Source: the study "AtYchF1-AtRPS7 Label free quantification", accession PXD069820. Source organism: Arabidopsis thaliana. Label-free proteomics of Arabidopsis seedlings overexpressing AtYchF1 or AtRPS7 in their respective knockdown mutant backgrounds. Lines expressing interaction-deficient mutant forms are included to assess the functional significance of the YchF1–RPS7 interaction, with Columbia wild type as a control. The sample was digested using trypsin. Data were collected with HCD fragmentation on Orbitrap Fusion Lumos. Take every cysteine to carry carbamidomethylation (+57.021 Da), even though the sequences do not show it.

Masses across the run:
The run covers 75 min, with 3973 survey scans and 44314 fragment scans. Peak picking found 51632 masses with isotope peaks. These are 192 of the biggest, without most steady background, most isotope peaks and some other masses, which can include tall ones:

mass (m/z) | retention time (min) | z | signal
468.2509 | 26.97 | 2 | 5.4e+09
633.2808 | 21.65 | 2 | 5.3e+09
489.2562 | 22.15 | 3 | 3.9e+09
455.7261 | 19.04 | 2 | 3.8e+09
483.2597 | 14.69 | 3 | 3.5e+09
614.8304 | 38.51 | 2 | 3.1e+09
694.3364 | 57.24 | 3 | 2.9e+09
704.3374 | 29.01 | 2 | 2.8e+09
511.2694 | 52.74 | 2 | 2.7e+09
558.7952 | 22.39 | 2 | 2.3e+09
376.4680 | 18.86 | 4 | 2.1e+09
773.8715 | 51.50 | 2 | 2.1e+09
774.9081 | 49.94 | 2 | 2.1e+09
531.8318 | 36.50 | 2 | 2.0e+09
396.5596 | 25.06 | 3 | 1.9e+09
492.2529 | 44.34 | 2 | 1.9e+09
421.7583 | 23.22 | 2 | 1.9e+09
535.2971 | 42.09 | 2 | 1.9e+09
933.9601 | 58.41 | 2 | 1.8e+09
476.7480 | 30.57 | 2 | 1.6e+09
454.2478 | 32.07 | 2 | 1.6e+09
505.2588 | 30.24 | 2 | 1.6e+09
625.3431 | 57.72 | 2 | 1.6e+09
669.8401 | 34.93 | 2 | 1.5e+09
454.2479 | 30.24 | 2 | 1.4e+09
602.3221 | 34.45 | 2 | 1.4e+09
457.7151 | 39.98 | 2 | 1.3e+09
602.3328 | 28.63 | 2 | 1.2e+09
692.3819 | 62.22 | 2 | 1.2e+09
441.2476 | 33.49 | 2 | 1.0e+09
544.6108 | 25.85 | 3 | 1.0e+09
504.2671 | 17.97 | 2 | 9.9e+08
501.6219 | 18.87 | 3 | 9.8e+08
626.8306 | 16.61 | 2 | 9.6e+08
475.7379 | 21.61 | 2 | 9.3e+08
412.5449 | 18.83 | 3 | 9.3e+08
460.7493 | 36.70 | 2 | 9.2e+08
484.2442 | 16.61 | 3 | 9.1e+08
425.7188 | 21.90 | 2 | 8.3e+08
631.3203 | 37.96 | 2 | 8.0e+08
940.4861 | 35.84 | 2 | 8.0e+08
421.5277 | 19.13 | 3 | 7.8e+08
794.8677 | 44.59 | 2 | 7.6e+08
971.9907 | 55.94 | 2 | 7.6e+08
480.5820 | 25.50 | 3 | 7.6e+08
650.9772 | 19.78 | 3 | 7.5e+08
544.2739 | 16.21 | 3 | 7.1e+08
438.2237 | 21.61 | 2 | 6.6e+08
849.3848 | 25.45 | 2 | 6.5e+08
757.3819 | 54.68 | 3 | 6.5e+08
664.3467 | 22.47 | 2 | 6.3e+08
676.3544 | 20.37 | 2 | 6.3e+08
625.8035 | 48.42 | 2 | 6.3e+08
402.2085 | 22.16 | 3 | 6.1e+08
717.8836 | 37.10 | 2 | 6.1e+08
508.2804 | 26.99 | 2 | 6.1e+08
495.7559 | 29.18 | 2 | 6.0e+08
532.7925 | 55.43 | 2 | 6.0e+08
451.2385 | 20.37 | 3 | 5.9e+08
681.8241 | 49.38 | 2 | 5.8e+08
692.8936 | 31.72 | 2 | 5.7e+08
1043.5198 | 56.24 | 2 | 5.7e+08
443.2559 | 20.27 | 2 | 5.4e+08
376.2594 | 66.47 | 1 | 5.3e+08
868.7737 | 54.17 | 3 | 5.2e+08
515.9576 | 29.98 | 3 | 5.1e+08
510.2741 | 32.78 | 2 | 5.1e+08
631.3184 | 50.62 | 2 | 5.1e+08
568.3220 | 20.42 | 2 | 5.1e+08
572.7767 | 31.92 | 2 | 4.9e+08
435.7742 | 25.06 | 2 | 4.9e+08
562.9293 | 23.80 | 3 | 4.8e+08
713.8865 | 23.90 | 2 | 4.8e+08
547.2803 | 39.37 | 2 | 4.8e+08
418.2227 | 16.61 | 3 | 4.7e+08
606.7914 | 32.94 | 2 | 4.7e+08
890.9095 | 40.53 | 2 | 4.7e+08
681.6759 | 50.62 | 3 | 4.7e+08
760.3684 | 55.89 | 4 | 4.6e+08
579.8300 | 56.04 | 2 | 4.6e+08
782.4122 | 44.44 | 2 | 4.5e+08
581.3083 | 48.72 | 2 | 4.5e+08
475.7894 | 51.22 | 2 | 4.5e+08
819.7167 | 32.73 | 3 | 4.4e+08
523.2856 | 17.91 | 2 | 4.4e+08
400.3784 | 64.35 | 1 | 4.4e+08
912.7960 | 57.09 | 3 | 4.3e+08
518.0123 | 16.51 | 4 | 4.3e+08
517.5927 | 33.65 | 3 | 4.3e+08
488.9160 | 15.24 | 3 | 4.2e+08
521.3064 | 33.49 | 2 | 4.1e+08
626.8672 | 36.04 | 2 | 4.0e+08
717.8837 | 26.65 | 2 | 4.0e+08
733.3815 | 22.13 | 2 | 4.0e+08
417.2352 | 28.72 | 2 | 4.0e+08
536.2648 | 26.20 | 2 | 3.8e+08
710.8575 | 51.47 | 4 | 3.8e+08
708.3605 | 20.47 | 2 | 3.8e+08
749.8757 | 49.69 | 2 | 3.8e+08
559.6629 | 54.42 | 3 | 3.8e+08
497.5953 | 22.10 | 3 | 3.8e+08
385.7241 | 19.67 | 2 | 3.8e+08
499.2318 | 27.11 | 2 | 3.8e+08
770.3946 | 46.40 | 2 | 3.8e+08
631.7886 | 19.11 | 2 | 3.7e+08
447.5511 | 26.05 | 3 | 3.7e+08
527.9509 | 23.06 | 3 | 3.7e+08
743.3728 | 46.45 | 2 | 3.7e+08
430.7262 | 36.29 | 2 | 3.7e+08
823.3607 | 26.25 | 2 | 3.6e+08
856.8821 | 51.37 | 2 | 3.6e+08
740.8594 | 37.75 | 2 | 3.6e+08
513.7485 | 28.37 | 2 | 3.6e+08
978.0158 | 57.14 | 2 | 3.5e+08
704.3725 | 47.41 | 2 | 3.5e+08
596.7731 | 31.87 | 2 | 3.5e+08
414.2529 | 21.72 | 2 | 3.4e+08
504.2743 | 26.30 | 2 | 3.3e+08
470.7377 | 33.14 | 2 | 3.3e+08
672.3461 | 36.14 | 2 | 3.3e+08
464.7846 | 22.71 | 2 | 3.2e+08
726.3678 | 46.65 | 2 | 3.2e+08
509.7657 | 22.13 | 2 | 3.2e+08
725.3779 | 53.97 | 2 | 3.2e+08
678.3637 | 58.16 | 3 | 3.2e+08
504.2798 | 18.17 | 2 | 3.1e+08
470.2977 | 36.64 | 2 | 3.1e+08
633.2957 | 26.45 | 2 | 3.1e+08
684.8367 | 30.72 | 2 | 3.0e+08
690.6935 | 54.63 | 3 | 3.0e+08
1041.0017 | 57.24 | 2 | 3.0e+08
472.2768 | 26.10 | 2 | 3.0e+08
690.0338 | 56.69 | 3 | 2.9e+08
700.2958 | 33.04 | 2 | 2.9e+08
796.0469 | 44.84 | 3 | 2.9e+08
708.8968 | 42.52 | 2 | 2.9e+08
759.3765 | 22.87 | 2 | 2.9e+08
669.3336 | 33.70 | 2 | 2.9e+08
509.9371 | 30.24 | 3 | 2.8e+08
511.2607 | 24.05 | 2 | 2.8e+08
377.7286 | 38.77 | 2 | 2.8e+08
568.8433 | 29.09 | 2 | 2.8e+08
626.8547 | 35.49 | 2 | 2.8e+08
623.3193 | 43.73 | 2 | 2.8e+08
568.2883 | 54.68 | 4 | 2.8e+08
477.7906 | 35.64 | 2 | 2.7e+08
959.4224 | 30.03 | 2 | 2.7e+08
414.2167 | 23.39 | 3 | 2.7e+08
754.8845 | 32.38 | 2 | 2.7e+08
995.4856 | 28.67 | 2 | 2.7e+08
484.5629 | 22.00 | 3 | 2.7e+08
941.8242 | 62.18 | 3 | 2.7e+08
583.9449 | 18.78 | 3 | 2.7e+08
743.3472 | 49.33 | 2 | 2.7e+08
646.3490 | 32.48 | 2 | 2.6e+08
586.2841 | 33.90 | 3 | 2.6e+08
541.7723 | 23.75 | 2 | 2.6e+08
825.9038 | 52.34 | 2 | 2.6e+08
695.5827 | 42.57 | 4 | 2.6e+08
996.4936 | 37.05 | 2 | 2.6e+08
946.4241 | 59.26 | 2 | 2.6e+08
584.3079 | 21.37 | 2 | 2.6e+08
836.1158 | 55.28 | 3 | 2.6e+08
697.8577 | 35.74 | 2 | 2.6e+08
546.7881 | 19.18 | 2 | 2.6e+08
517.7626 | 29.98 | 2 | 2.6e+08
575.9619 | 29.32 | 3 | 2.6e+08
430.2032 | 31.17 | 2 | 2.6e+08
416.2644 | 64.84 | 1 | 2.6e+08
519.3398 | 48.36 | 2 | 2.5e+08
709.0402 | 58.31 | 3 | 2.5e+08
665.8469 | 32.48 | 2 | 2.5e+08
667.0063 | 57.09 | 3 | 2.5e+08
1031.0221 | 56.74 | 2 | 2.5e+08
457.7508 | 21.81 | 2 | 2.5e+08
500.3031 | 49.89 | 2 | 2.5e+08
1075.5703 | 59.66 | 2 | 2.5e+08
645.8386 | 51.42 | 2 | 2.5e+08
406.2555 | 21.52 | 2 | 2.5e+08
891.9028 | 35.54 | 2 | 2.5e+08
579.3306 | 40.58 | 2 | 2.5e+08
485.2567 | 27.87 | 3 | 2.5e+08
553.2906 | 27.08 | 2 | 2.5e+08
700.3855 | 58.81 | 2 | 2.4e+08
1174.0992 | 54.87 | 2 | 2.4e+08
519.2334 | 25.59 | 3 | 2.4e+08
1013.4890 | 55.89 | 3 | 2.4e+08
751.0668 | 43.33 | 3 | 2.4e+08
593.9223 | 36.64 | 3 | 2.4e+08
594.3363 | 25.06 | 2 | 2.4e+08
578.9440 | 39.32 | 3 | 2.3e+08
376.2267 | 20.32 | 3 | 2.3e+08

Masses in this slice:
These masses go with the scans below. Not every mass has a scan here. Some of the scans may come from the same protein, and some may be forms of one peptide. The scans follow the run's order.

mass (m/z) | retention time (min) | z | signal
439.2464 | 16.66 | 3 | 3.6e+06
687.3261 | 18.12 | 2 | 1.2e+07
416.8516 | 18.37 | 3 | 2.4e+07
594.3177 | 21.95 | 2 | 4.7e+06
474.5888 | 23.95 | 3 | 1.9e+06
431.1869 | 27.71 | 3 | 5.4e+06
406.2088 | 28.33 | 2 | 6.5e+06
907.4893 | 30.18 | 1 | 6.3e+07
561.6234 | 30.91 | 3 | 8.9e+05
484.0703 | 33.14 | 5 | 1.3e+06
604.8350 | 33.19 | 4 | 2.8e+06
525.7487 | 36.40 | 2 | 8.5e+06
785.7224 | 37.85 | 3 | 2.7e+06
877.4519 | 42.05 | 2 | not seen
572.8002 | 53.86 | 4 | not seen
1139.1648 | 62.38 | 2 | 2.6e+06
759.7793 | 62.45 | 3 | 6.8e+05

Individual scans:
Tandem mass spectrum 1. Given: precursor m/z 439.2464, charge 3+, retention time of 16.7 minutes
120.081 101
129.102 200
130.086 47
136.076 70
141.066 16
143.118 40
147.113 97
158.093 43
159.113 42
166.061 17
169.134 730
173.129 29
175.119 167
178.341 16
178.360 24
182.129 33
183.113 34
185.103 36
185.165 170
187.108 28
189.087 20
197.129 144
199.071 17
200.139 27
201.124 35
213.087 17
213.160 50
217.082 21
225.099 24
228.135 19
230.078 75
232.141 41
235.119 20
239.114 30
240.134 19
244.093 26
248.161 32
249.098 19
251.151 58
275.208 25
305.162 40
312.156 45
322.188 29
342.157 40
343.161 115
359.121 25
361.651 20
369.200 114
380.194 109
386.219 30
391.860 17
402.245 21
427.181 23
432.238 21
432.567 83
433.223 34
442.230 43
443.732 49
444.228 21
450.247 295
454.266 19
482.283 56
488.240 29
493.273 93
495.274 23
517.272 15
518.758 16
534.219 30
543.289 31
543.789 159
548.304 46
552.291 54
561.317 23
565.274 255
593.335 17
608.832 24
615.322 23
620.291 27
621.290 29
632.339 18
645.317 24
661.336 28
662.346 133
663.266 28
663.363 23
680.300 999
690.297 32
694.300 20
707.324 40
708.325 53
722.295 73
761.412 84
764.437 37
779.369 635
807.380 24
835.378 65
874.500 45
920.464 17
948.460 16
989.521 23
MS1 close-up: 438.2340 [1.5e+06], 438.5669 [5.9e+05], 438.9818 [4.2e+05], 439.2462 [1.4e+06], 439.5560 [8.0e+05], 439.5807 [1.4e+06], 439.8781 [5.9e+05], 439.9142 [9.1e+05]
Explained peaks: 147.113 is y1+, 275.208 is y2+, 548.304 is y5+, 662.346 is y6+, 761.412 is y7+, 874.500 is y8+, 989.521 is y9+, 552.291 is y10++, 608.832 is y11++, 213.160 is b2+, 442.230 is b4+, 129.102 is y1-H2O+, 130.086 is y1-NH3+, 645.317 is y6-NH3+, 543.289 is y10-H2O++, 185.165 is a2+
Likeliest peptide: VINDLVNGSEKK
Certainty: 90%
Also possible: -
Protein: Peroxidase 30 (PER30, Q9LSY7)
Probable second peptide in the scan: FRECELIHGR [z=3] - 175.119 is y1+, 232.141 is y2+, 369.200 is y3+, 433.223 is b3+, 482.283 is y4+, 722.295 is b5+, 835.378 is b6+, 948.460 is b7+

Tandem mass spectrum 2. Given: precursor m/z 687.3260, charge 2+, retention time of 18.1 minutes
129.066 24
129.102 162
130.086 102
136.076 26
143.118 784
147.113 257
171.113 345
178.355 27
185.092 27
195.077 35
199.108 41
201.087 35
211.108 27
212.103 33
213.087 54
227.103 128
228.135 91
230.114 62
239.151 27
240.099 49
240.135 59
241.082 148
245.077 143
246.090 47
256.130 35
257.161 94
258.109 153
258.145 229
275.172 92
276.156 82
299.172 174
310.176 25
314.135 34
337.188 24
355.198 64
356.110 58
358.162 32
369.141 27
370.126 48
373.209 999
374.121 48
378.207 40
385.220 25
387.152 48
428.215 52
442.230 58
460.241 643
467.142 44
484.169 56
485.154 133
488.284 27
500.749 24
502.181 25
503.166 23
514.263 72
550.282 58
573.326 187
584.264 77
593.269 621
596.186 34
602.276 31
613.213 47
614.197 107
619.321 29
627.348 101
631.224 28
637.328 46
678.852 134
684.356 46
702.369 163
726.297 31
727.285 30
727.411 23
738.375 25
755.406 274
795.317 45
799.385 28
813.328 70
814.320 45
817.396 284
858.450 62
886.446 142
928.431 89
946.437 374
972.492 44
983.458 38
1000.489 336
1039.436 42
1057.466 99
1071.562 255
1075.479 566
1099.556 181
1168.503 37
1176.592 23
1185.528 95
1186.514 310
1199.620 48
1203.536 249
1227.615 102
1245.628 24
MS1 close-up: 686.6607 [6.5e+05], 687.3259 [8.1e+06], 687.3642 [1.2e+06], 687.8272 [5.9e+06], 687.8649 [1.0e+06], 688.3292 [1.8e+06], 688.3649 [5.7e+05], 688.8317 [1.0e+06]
Explained peaks: 147.113 is y1+, 276.156 is y2+, 373.209 is y3+, 460.241 is y4+, 573.326 is y5+, 702.369 is y6+, 817.396 is y7+, 946.437 is y8+, 1075.479 is y9+, 1203.536 is y10+, 602.276 is y10++, 171.113 is b2+, 299.172 is b3+, 428.215 is b4+, 129.102 is y1-H2O+, 130.086 is y1-NH3+, 258.145 is y2-H2O+, 355.198 is y3-H2O+, 442.230 is y4-H2O+, 684.356 is y6-H2O+, 799.385 is y7-H2O+, 928.431 is y8-H2O+, 1057.466 is y9-H2O+, 1185.528 is y10-H2O+, 1186.514 is y10-NH3+, 593.269 is y10-H2O++, 143.118 is a2+, 185.092 is int. SP, 199.108 is int. PE-CO, 227.103 is int. PE, 228.135 is int. VQ, 230.114 is int. QE-CO, 240.099 is int. QE-H2O, 245.077 is int. ED, 258.109 is int. QE, 314.135 is int. SPE, 356.110 is int. EED-H2O, 358.162 is int. DEL, 369.141 is int. QEE-H2O, 374.121 is int. EED, 387.152 is int. QEE, 502.181 is int. QEED, 503.166 is int. EEDE
Likeliest peptide: AVQEEDELSPEK
Certainty: 99%
Also possible: -
Protein: 26S proteasome non-ATPase regulatory subunit 14 homolog (RPN11, Q9LT08)
Probable second peptide in the scan: RVEELQMNVQK [z=2] - 275.172 is y2+, 385.220 is b3+, 488.284 is y4+, 514.263 is b4+, 619.321 is y5+, 627.348 is b5+, 755.406 is b6+, 886.446 is b7+, 1000.489 is b8+, 1099.556 is b9+, 1227.615 is b10+

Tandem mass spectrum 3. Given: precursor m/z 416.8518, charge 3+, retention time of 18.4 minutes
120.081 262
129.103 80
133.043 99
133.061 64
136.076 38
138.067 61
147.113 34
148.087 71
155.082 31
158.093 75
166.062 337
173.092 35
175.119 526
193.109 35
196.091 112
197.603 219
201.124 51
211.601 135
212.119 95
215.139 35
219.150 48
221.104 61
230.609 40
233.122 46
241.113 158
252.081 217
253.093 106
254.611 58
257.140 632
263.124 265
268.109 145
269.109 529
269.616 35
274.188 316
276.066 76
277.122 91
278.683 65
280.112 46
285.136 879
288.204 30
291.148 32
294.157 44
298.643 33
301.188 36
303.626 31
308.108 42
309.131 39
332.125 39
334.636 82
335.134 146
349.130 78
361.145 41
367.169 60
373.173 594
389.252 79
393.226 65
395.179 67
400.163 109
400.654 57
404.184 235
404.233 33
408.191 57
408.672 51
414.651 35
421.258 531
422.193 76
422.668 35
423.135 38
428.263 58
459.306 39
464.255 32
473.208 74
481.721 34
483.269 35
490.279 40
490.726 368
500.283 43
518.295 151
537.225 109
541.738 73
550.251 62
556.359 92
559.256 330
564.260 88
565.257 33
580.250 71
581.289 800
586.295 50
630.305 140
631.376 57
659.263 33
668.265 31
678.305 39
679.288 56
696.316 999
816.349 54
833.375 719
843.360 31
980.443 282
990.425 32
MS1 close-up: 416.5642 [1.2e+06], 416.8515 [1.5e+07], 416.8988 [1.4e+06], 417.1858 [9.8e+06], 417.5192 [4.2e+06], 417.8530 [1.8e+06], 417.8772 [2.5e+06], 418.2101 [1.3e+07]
Explained peaks: 175.119 is y1+, 274.188 is y2+, 421.258 is y3+, 581.289 is y4+, 291.148 is y4++, 696.316 is y5+, 833.375 is y6+, 980.443 is y7+, 490.726 is y7++, 559.256 is y8++, 373.173 is y8+++, 269.109 is b2+, 277.122 is b4++, 668.265 is b5+, 334.636 is b5++, 414.651 is b6++, 158.093 is y1-NH3+, 404.233 is y3-NH3+, 564.260 is y4-NH3+, 678.305 is y5-H2O+, 679.288 is y5-NH3+, 816.349 is y6-NH3+, 408.191 is y6-H2O++, 481.721 is y7-H2O++, 550.251 is y8-H2O++, 241.113 is a2+, 253.093 is int. HD, 257.140 is int. HF-CO, 276.066 is int. DC, 280.112 is int. CF-CO, 285.136 is int. HF, 308.108 is int. CF, 400.163 is int. FHD, 422.193 is int. HFH, 423.135 is int. DCF, 537.225 is int. HFHD, 120.081 is Imm-F, 133.043 is Imm-C(cam)
Likeliest peptide: MHFHDCFVR
Certainty: 99%
Also possible: -
Protein: Peroxidase 30 (PER30, Q9LSY7) (or a close relative)

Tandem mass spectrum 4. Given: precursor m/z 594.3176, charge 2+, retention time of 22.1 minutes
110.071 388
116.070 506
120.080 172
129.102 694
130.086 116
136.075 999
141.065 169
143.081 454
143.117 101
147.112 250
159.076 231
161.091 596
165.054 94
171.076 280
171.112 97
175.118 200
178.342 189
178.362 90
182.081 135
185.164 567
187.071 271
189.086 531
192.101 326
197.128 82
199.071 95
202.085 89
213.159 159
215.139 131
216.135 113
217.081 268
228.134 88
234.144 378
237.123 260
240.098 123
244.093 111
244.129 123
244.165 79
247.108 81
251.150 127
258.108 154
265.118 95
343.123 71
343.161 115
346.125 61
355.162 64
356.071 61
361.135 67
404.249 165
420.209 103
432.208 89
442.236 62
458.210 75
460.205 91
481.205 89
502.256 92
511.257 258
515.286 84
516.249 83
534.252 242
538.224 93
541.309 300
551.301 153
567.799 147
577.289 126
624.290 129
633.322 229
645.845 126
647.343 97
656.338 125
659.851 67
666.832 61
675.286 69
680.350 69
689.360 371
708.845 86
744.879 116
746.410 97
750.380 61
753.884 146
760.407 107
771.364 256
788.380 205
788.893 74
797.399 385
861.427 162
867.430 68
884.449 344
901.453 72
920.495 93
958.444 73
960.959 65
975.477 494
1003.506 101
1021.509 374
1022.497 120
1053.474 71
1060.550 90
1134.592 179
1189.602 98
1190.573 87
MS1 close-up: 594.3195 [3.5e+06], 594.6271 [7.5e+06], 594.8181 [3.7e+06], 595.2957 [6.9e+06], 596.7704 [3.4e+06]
Compared with scan 1, the neutral mass is about 128.10 Da lighter. Shared peaks include that scan's b2+, b4+ and y1+. Moved by the same mass: that scan's y5+ to 420.209 (y4+ here), y6+ to 534.252 (y5+ here), y7+ to 633.322 (y6+ here), y8+ to 746.410 (y7+ here), y9+ to 861.427 (y8+ here).
Explained peaks: 147.112 is y1+, 420.209 is y4+, 534.252 is y5+, 633.322 is y6+, 746.410 is y7+, 861.427 is y8+, 975.477 is y9+, 213.159 is b2+, 442.236 is b4+, 129.102 is y1-H2O+, 130.086 is y1-NH3+, 516.249 is y5-H2O+, 958.444 is y9-NH3+, 185.164 is a2+
Likeliest peptide: VINDLVNGSEK
Certainty: 85%
Also possible: VINDLVNGESK (prob. 5%)
Protein: Peroxidase 30 (PER30, Q9LSY7)
Probable second peptide in the scan: STSESGVIHLDDHGISK [z=3] - 189.086 is b2+, 234.144 is y2+, 404.249 is y4+, 541.309 is y5+, 656.338 is y6+, 771.364 is y7+, 884.449 is y8+, 1021.509 is y9+, 1134.592 is y10+

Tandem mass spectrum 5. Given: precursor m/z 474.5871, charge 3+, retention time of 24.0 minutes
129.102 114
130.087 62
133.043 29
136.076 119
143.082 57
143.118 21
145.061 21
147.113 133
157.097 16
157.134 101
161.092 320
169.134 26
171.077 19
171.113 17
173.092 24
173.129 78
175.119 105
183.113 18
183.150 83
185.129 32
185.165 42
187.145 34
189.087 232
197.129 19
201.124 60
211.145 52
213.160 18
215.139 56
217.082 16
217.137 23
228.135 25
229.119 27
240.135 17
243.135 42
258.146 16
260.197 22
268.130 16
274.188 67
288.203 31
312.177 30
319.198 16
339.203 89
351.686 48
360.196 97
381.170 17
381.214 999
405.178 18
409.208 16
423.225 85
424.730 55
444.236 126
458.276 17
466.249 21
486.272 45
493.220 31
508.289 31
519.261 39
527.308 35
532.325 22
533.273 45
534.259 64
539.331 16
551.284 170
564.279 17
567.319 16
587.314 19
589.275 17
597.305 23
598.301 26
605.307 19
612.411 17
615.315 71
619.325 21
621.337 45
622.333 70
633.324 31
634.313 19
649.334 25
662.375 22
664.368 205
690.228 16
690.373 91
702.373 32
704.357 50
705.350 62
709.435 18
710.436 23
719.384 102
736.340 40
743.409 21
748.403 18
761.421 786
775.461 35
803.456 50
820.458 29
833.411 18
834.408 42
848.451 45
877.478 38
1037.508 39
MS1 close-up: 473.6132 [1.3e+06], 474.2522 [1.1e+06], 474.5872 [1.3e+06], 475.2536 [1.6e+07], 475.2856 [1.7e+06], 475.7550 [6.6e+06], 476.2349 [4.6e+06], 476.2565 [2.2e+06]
Explained peaks: 147.113 is y1+, 567.319 is y4+, 820.458 is y7+, 877.478 is y8+, 1037.508 is y9+, 519.261 is y9++, 619.325 is y11++, 185.129 is b2+, 129.102 is y1-H2O+, 130.087 is y1-NH3+, 157.134 is a2+, 133.043 is Imm-C(cam), 136.076 is Imm-Y
Likeliest peptide: AISICGPGVEYKK
Certainty: 90%
Also possible: -
Protein: Methionine aminopeptidase 1D, chloroplastic/mitochondrial (MAP1D, Q9FV50)
Probable second peptide in the scan: TSPLQFEK [z=2] - 189.087 is b2+, 423.225 is y3+, 551.284 is y4+, 664.368 is y5+, 761.421 is y6+, 848.451 is y7+

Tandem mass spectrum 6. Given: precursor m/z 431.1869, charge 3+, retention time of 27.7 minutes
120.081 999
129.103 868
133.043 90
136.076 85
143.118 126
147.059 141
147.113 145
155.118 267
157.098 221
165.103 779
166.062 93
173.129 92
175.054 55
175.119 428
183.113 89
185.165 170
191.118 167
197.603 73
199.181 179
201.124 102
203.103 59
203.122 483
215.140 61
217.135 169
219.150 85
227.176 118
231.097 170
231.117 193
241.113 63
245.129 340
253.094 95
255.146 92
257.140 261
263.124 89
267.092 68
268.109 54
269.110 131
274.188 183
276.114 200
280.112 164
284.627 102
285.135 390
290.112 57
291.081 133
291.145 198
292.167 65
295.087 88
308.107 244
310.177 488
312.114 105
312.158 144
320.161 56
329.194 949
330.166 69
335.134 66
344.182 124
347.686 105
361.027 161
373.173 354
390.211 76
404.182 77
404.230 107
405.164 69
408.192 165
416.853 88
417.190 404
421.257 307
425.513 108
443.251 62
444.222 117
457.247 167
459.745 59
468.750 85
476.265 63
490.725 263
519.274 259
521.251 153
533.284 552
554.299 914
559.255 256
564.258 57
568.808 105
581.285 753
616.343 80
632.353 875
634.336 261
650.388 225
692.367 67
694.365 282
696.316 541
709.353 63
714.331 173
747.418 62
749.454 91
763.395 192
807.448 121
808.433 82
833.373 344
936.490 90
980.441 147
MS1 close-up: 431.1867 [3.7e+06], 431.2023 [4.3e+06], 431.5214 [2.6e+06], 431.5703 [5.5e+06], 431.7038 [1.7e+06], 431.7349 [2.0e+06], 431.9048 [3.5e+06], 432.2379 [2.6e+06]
Relative to scan 3, this peptide measures about 43.01 Da heavier. Shared peaks include that scan's y4+, y4++, y5+, y6+, y7+, y7++, y8++ and y8+++. Moved by the same mass: scan 3's b2+ to 312.114.
Explained peaks: 175.119 is y1+, 274.188 is y2+, 421.257 is y3+, 581.285 is y4+, 291.145 is y4++, 696.316 is y5+, 833.373 is y6+, 417.190 is y6++, 980.441 is y7+, 490.725 is y7++, 559.255 is y8++, 373.173 is y8+++, 175.054 is b1+, 312.114 is b2+, 404.230 is y3-NH3+, 564.258 is y4-NH3+, 147.059 is a1+, 425.513 is precursor-NH3+++, 120.081 is Imm-F, 133.043 is Imm-C(cam)
Likeliest peptide: [+43.0058]-MHFHDCFVR
Certainty: 85%
Also possible: -
Protein: Peroxidase 30 (PER30, Q9LSY7) (or a close relative)

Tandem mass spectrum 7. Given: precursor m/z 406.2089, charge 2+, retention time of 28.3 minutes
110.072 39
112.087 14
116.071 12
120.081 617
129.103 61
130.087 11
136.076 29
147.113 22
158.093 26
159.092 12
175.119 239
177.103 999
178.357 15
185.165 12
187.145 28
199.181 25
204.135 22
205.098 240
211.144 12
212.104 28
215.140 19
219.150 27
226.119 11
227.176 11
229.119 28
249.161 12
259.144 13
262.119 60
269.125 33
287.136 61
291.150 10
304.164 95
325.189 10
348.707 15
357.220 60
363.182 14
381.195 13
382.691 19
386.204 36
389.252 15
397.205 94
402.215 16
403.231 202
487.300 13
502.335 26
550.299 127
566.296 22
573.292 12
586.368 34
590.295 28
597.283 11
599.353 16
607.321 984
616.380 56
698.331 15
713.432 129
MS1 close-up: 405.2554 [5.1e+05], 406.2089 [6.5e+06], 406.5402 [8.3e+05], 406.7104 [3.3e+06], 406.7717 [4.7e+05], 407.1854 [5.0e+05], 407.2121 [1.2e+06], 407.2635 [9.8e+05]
Explained peaks: 175.119 is y1+, 304.164 is y2+, 403.231 is y3+, 550.299 is y4+, 607.321 is y5+, 205.098 is b2+, 262.119 is b3+, 158.093 is y1-NH3+, 287.136 is y2-NH3+, 386.204 is y3-NH3+, 590.295 is y5-NH3+, 177.103 is a2+, 397.205 is precursor-H2O++, 229.119 is int. VE, 112.087 is Imm-R-NH3, 120.081 is Imm-F
Likeliest peptide: GFGFVER
Certainty: 99%
Also possible: -
Protein: Peroxidase 30 (PER30, Q9LSY7)

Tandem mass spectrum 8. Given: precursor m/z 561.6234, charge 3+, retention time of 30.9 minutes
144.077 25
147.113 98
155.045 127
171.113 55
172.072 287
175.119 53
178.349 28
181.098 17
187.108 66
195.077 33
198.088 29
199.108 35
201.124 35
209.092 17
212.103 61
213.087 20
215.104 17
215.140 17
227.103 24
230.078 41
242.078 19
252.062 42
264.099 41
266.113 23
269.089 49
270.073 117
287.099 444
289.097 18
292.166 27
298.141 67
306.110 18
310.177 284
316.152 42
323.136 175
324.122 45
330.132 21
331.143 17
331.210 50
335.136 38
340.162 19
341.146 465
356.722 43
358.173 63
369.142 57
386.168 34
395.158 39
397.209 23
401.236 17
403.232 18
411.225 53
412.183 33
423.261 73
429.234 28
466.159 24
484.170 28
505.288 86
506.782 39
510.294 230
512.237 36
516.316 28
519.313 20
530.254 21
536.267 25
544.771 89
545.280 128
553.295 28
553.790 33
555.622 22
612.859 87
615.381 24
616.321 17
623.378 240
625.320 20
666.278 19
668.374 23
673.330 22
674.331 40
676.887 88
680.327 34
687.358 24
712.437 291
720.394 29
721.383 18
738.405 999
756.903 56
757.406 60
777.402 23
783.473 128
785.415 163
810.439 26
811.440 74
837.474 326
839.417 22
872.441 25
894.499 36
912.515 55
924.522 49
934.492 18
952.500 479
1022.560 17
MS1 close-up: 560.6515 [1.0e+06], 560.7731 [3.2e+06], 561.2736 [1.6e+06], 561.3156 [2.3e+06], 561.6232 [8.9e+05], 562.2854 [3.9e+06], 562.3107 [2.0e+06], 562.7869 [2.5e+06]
Explained peaks: 147.113 is y1+, 616.321 is y5+, 687.358 is y6+, 872.441 is y8+, 187.108 is y2-NH3+, 209.092 is b2-NH3+, 680.327 is b6-H2O+, 555.622 is precursor-H2O+++
Likeliest peptide: QPTELELGQAFHQGK
Certainty: 90%
Also possible: -
Protein: Probable NAD(P)H dehydrogenase (quinone) FQR1-like 1 (At4g27270, Q6NQE2)
Probable second peptide in the scan: GNDVDLSIYK [z=2] - 172.072 is b2+, 287.099 is b3+, 310.177 is y2+, 386.168 is b4+, 423.261 is y3+, 510.294 is y4+, 623.378 is y5+, 738.405 is y6+, 837.474 is y7+, 952.500 is y8+

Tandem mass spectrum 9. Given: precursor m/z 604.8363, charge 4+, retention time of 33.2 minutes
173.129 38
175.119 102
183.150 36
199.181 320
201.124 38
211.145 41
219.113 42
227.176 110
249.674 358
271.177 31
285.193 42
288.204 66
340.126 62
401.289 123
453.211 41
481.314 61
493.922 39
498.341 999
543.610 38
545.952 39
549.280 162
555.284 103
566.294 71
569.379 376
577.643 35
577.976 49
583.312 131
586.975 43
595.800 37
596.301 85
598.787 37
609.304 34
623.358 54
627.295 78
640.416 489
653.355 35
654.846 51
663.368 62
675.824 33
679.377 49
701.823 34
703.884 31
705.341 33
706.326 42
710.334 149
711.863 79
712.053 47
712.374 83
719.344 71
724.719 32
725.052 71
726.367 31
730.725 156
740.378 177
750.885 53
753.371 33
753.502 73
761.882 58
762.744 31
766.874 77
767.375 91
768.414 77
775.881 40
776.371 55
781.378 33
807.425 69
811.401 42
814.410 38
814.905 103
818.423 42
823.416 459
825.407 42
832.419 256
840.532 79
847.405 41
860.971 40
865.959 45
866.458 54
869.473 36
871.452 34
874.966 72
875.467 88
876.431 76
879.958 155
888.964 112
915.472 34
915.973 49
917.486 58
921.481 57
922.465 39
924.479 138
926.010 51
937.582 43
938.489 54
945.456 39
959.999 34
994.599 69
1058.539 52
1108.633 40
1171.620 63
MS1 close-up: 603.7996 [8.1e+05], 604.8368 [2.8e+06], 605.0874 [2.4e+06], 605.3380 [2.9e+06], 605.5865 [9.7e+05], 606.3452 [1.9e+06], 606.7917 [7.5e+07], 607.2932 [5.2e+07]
Explained peaks: 175.119 is y1+, 288.204 is y2+, 401.289 is y3+, 498.341 is y4+, 249.674 is y4++, 569.379 is y5+, 285.193 is y5++, 640.416 is y6+, 753.502 is y7+, 840.532 is y8+, 937.582 is y9+, 994.599 is y10+, 623.358 is y12++, 869.473 is y16++, 663.368 is y18+++, 730.725 is y20+++, 768.414 is y21+++, 227.176 is b2+, 566.294 is b5+, 679.377 is b6+, 921.481 is b8+, 1058.539 is b9+, 1171.620 is b10+, 654.846 is b11++, 711.863 is b12++, 740.378 is b13++, 493.922 is b13+++, 832.419 is b15++, 555.284 is b15+++, 888.964 is b16++, 924.479 is b17++, 959.999 is b18++, 271.177 is y2-NH3+, 481.314 is y4-NH3+, 860.971 is y16-NH3++, 823.416 is b15-H2O++, 879.958 is b16-H2O++, 915.472 is b17-H2O++, 915.973 is b17-NH3++, 199.181 is a2+, 173.129 is int. IS-CO, 183.150 is int. PL-CO, 201.124 is int. IS, 211.145 is int. PL, 340.126 is int. SDH, 453.211 is int. ISDH
Likeliest peptide: IISDHIQNHIHNGPSLAAPLIR
Certainty: 99%
Also possible: -
Protein: Peroxidase 30 (PER30, Q9LSY7)

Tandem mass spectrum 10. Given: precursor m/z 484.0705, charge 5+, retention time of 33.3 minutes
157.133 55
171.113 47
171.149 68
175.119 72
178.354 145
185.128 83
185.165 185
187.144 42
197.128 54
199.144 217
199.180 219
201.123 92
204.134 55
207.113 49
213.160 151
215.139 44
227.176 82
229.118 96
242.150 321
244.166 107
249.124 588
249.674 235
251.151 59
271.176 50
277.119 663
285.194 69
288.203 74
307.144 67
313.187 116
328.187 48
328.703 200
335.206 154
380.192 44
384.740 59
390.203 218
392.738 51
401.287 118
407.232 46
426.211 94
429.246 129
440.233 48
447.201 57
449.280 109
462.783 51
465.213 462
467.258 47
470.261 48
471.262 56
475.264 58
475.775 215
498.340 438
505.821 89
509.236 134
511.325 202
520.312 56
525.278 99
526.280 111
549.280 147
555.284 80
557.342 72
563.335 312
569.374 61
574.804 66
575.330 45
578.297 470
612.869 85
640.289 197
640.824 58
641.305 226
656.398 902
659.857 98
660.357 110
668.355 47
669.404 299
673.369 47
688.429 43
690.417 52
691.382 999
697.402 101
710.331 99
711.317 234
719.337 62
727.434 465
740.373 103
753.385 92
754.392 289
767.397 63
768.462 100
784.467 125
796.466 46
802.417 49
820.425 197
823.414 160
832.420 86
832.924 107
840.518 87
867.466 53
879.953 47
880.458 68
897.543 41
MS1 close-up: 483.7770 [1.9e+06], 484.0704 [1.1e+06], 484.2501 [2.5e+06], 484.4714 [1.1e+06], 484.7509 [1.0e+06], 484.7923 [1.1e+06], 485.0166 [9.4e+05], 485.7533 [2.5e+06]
The same neutral mass as scan 9, at another charge and at about the same time. Recurring here: that scan's b15+++, y1+, y2+, y3+, y4+, y4++, y5+ and y5++.
Explained peaks: 175.119 is y1+, 288.203 is y2+, 401.287 is y3+, 498.340 is y4+, 249.674 is y4++, 569.374 is y5+, 285.194 is y5++, 227.176 is b2+, 740.373 is b13++, 832.420 is b15++, 555.284 is b15+++, 271.176 is y2-NH3+, 823.414 is b15-H2O++, 879.953 is b16-H2O++, 199.180 is a2+, 832.924 is b15++ isotope, 880.458 is b16-H2O++ isotope
Likeliest peptide: IISDHIQNHIHNGPSLAAPLIR
Certainty: 90%
Also possible: -
Protein: Peroxidase 30 (PER30, Q9LSY7)

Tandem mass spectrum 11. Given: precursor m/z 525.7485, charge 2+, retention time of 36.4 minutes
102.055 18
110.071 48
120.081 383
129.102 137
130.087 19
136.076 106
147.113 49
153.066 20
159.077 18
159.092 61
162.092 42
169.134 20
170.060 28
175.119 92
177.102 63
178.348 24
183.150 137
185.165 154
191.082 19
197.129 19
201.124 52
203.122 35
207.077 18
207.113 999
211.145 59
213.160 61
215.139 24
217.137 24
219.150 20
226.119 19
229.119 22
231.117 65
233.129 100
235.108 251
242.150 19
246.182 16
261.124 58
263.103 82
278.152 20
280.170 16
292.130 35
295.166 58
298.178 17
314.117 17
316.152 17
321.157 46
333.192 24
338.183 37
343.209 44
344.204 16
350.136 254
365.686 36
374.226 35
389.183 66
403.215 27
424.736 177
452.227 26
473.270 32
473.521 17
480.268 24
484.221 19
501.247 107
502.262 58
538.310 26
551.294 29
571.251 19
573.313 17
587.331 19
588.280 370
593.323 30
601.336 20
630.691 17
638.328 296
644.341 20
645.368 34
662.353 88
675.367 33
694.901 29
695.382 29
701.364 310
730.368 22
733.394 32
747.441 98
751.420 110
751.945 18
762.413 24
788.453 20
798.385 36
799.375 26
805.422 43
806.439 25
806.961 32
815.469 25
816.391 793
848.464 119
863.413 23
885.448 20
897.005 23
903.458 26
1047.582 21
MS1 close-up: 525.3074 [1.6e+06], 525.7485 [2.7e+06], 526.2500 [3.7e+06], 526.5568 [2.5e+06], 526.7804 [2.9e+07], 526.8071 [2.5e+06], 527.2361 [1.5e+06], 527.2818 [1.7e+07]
Explained peaks: 175.119 is y1+, 338.183 is y2+, 501.247 is y3+, 588.280 is y4+, 701.364 is y5+, 816.391 is y6+, 235.108 is b2+, 350.136 is b3+, 321.157 is y2-NH3+, 484.221 is y3-NH3+, 571.251 is y4-NH3+, 798.385 is y6-H2O+, 207.113 is a2+, 201.124 is int. LS, 229.119 is int. DL, 263.103 is int. FD, 316.152 is int. DLS, 120.081 is Imm-F, 136.076 is Imm-Y
Likeliest peptide: SFDLSYYR
Certainty: 99%
Also possible: -
Protein: Peroxidase 30 (PER30, Q9LSY7)

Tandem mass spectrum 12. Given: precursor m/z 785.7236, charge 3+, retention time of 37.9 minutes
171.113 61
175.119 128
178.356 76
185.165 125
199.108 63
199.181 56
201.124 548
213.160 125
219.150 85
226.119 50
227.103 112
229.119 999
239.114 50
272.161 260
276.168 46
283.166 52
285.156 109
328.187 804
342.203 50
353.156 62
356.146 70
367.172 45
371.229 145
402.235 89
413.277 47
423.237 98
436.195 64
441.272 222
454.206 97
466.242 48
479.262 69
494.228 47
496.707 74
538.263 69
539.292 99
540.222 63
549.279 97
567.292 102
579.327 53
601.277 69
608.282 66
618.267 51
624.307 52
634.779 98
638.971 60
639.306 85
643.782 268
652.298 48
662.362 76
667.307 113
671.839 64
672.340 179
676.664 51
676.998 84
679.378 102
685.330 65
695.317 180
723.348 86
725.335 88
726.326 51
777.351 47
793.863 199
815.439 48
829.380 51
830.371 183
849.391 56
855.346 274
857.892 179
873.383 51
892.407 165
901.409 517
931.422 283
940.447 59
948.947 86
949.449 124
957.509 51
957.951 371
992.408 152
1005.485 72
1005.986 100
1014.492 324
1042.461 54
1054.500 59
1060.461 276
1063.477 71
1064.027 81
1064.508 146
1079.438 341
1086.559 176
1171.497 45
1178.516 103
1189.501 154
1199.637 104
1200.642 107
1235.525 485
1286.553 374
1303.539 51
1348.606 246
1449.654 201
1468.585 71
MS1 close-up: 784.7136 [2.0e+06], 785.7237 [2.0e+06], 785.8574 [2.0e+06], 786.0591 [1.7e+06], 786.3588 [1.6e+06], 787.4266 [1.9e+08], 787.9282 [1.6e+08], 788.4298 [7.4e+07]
Explained peaks: 175.119 is y1+, 276.168 is y2+, 608.282 is y5+, 695.317 is y6+, 855.346 is y7+, 992.408 is y8+, 496.707 is y8++, 1079.438 is y9+, 540.222 is y9++, 1178.516 is y10+, 1235.525 is y11+, 618.267 is y11++, 1348.606 is y12+, 1449.654 is y13+, 725.335 is y13++, 793.863 is y14++, 829.380 is y15++, 857.892 is y16++, 901.409 is y17++, 957.951 is y18++, 1014.492 is y19++, 676.664 is y19+++, 1064.027 is y20++, 229.119 is b2+, 328.187 is b3+, 441.272 is b4+, 892.407 is y17-H2O++, 948.947 is y18-H2O++, 1005.485 is y19-H2O++, 1005.986 is y19-NH3++, 201.124 is a2+, 413.277 is a4+, 185.165 is int. LV-CO, 213.160 is int. LV, 239.114 is int. HT, 272.161 is int. TIG, 353.156 is int. SGAH, 367.172 is int. GAHT, 371.229 is int. LLSG, 676.998 is y19+++ isotope, 949.449 is y18-H2O++ isotope
Likeliest peptide: DLVLLSGAHTIGVSHCSSMNTR
Certainty: 99%
Also possible: -
Protein: Peroxidase 30 (PER30, Q9LSY7)
Probable second peptide in the scan: LGNPEETYEDFTR [z=2] - 171.113 is b2+, 285.156 is b3+, 423.237 is y3+, 538.263 is y4+, 667.307 is y5+, 830.371 is y6+, 931.422 is y7+, 1060.461 is y8+, 1189.501 is y9+, 1286.553 is y10+

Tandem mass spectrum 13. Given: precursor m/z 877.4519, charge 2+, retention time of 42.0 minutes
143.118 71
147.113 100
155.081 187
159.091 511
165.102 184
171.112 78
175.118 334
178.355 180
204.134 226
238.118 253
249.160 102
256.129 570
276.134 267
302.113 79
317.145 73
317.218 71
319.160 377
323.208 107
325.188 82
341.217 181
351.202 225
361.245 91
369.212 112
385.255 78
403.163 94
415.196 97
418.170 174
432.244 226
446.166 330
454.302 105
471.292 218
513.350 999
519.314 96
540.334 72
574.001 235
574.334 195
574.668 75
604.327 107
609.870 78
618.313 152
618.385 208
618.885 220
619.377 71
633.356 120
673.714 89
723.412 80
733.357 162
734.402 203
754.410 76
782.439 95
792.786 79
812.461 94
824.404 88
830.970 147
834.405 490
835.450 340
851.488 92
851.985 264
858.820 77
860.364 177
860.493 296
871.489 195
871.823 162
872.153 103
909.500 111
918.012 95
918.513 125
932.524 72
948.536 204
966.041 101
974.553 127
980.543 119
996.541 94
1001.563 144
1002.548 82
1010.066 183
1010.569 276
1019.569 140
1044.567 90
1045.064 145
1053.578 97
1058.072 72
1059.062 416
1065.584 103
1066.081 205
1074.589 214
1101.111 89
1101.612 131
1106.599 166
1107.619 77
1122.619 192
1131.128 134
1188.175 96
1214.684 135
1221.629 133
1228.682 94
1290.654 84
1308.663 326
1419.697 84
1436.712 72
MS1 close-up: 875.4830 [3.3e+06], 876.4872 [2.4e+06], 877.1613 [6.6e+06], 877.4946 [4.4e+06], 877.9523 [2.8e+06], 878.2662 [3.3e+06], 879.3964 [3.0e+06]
Explained peaks: 147.113 is y1+, 361.245 is y3+, 519.314 is y5+, 633.356 is y6+, 734.402 is y7+, 835.450 is y8+, 948.536 is y9+, 1019.569 is y10+, 1106.599 is y11+, 1221.629 is y12+, 1308.663 is y13+, 1436.712 is y14+, 171.112 is b2+, 1001.563 is y10-H2O+, 1002.548 is y10-NH3+, 1290.654 is y13-H2O+, 1419.697 is y14-NH3+, 143.118 is a2+
Likeliest peptide: GLFQSDSALTTNSATLK
Certainty: 99%
Also possible: -
Protein: Peroxidase 30 (PER30, Q9LSY7)

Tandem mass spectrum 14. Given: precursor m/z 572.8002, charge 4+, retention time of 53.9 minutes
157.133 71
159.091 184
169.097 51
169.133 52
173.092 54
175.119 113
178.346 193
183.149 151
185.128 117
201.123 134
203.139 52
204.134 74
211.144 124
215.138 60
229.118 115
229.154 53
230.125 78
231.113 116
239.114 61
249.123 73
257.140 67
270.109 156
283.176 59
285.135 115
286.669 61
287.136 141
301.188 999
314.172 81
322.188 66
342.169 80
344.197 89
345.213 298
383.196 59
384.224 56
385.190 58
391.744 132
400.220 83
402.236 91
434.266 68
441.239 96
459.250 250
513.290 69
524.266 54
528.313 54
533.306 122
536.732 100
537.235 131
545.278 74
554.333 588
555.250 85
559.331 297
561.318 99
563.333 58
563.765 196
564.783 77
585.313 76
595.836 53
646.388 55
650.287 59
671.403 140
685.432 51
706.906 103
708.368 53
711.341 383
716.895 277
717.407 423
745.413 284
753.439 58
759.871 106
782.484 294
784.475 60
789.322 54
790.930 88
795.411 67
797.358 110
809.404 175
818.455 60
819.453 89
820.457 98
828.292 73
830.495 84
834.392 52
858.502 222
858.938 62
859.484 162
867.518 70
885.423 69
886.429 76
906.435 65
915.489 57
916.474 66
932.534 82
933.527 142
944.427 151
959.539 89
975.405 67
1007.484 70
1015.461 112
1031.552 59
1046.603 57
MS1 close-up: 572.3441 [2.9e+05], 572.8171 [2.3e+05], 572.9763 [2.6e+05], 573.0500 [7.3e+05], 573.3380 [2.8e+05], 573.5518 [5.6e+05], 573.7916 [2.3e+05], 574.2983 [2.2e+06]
Explained peaks: 175.119 is y1+, 322.188 is y2+, 459.250 is y3+, 230.125 is y3++, 286.669 is y4++, 671.403 is y5+, 867.518 is y7+, 434.266 is y7++, 595.836 is y10++, 790.930 is y14++, 383.196 is b8++, 711.341 is b14++, 759.871 is b15++, 809.404 is b16++, 858.938 is b17++, 915.489 is b18++, 441.239 is y3-H2O+, 753.439 is y6-NH3+, 834.392 is b9-H2O+, 231.113 is a2+
Likeliest peptide: [-17.0265]-QFVGHGVGSVFHADPVVLHFR
Certainty: 90%
Also possible: -
Protein: Methionine aminopeptidase 1D, chloroplastic/mitochondrial (MAP1D, Q9FV50)
Probable second peptide in the scan: LAELGVLSWR [z=2] - 185.128 is b2+, 314.172 is b3+, 561.318 is y4+, 717.407 is y6+, 830.495 is y7+, 959.539 is y8+

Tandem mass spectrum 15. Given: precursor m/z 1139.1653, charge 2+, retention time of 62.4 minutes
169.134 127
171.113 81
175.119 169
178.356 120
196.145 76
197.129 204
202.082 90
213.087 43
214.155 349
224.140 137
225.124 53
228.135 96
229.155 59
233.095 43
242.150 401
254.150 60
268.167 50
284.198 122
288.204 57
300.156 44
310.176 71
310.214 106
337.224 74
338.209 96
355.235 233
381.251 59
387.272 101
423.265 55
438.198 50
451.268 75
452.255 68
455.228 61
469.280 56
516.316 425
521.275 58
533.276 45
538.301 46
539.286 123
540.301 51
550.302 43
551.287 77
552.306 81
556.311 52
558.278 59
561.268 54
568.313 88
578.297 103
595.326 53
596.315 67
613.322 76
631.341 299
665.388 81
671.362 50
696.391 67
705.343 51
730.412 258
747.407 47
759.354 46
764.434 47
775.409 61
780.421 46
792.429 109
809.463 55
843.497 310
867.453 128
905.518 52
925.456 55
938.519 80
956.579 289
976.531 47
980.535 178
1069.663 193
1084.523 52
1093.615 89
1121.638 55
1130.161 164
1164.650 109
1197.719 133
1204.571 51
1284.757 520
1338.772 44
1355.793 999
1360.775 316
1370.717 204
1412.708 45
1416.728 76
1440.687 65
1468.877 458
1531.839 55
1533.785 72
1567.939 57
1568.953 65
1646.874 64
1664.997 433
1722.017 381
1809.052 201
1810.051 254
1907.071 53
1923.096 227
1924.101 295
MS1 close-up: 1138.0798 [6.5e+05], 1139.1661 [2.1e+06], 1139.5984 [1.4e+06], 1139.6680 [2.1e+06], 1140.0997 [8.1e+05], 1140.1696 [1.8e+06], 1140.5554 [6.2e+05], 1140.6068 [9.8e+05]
Explained peaks: 175.119 is y1+, 288.204 is y2+, 387.272 is y3+, 516.316 is y4+, 631.341 is y5+, 730.412 is y6+, 843.497 is y7+, 956.579 is y8+, 1069.663 is y9+, 1197.719 is y10+, 1284.757 is y11+, 1355.793 is y12+, 1468.877 is y13+, 1567.939 is y14+, 1664.997 is y15+, 1722.017 is y16+, 1809.052 is y17+, 1923.096 is y18+, 242.150 is b2+, 355.235 is b3+, 469.280 is b4+, 556.311 is b5+, 1338.772 is y12-NH3+, 224.140 is b2-H2O+, 225.124 is b2-NH3+, 337.224 is b3-H2O+, 338.209 is b3-NH3+, 451.268 is b4-H2O+, 452.255 is b4-NH3+, 538.301 is b5-H2O+, 539.286 is b5-NH3+, 595.326 is b6-H2O+, 792.429 is b8-NH3+, 905.518 is b9-NH3+, 214.155 is a2+, 1130.161 is precursor-H2O++, 169.134 is int. PV-CO, 197.129 is int. PV, 202.082 is int. NS, 228.135 is int. IN, 254.150 is int. GPV, 310.214 is int. PVI, 381.251 is int. PVIA, 1568.953 is y14+ isotope, 1810.051 is y17+ isotope, 1924.101 is y18+ isotope
Likeliest peptide: QLINSGPVIASQLLLVDEVIR
Certainty: 99%
Also possible: -
Protein: T-complex protein 1 subunit zeta 1 (CCT6A, Q9M888) (or a close relative)
Probable second peptide in the scan: VALFNSDGNPVAILSDIEIYK [z=2] - 171.113 is b2+, 284.198 is b3+, 310.176 is y2+, 552.306 is y4+, 665.388 is y5+, 780.421 is y6+, 867.453 is y7+, 980.535 is y8+, 1093.615 is y9+, 1164.650 is y10+, 1360.775 is y12+, 1531.839 is y14+, 1646.874 is y15+

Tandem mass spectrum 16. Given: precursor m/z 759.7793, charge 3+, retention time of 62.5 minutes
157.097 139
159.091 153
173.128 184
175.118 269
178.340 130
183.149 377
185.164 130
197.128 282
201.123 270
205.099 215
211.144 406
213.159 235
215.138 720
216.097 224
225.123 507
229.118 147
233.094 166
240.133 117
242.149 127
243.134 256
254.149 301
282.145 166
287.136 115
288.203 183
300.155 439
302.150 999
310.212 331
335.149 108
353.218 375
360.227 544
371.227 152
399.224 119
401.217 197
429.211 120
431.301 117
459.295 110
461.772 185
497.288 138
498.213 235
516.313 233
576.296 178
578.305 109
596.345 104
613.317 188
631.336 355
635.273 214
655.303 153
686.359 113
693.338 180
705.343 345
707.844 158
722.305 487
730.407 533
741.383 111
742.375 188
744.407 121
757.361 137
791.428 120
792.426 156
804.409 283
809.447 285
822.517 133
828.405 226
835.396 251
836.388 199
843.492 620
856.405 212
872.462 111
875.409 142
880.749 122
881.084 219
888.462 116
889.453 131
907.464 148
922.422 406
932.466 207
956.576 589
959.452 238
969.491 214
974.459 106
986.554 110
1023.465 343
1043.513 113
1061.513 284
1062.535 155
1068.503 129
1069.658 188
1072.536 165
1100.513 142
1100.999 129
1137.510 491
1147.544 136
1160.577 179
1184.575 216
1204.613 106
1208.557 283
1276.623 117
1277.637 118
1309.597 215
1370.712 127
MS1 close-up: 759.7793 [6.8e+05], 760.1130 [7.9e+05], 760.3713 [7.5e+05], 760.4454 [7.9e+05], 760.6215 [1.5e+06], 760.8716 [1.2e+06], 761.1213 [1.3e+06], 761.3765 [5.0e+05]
Same neutral mass as scan 15, in a different charge state and at about the same time. Recurring here: scan 15's y1+, y2+, y4+, y5+, y6+, y7+, y8+ and y9+.
Explained peaks: 175.118 is y1+, 288.203 is y2+, 516.313 is y4+, 631.336 is y5+, 730.407 is y6+, 843.492 is y7+, 956.576 is y8+, 1069.658 is y9+, 242.149 is b2+, 809.447 is b8+, 225.123 is b2-NH3+, 792.426 is b8-NH3+
Likeliest peptide: QLINSGPVIASQLLLVDEVIR
Certainty: 99%
Also possible: -
Protein: T-complex protein 1 subunit zeta 1 (CCT6A, Q9M888) (or a close relative)
Probable second peptide in the scan: ELGVPIVMHDYLTGGFTANTSLSHYCR [z=4] - 243.134 is b2+, 300.155 is b3+, 335.149 is y2+, 399.224 is b4+, 498.213 is y3+, 635.273 is y4+, 722.305 is y5+, 922.422 is y7+, 1023.465 is y8+, 1137.510 is y9+, 1309.597 is y11+

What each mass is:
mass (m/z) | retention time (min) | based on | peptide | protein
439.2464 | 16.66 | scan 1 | VINDLVNGSEKK | PER30
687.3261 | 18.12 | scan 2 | AVQEEDELSPEK | RPN11
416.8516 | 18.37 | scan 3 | MHFHDCFVR | PER30 (or a close relative)
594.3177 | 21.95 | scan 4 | VINDLVNGSEK | PER30
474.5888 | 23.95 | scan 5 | AISICGPGVEYKK | MAP1D
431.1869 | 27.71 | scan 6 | [+43.0058]-MHFHDCFVR | PER30 (or a close relative)
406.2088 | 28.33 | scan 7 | GFGFVER | PER30
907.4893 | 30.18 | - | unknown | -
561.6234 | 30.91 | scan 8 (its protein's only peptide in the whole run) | QPTELELGQAFHQGK | At4g27270 (rests on one peptide)
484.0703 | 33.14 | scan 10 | IISDHIQNHIHNGPSLAAPLIR | PER30
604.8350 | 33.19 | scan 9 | IISDHIQNHIHNGPSLAAPLIR | PER30
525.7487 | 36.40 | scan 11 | SFDLSYYR | PER30
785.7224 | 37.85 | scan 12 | DLVLLSGAHTIGVSHCSSMNTR | PER30
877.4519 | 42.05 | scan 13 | GLFQSDSALTTNSATLK | PER30
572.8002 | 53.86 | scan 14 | [-17.0265]-QFVGHGVGSVFHADPVVLHFR | MAP1D
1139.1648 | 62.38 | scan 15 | QLINSGPVIASQLLLVDEVIR | CCT6A (or a close relative)
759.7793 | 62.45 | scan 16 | QLINSGPVIASQLLLVDEVIR | CCT6A (or a close relative)

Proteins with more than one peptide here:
- Scans 1, 3, 4, 6, 7, 9, 10, 11, 12 and 13: 8 peptides of Peroxidase 30 (PER30, Q9LSY7). These scans cover residues 44-74, 101-107, 186-207, 253-260 and 267-295 of its 329 residues. 1 of the peptides could also come from a close relative.
- Scans 5 and 14: 2 peptides of Methionine aminopeptidase 1D, chloroplastic/mitochondrial (MAP1D, Q9FV50). These scans cover residues 236-248 and 267-287 of its 350 residues.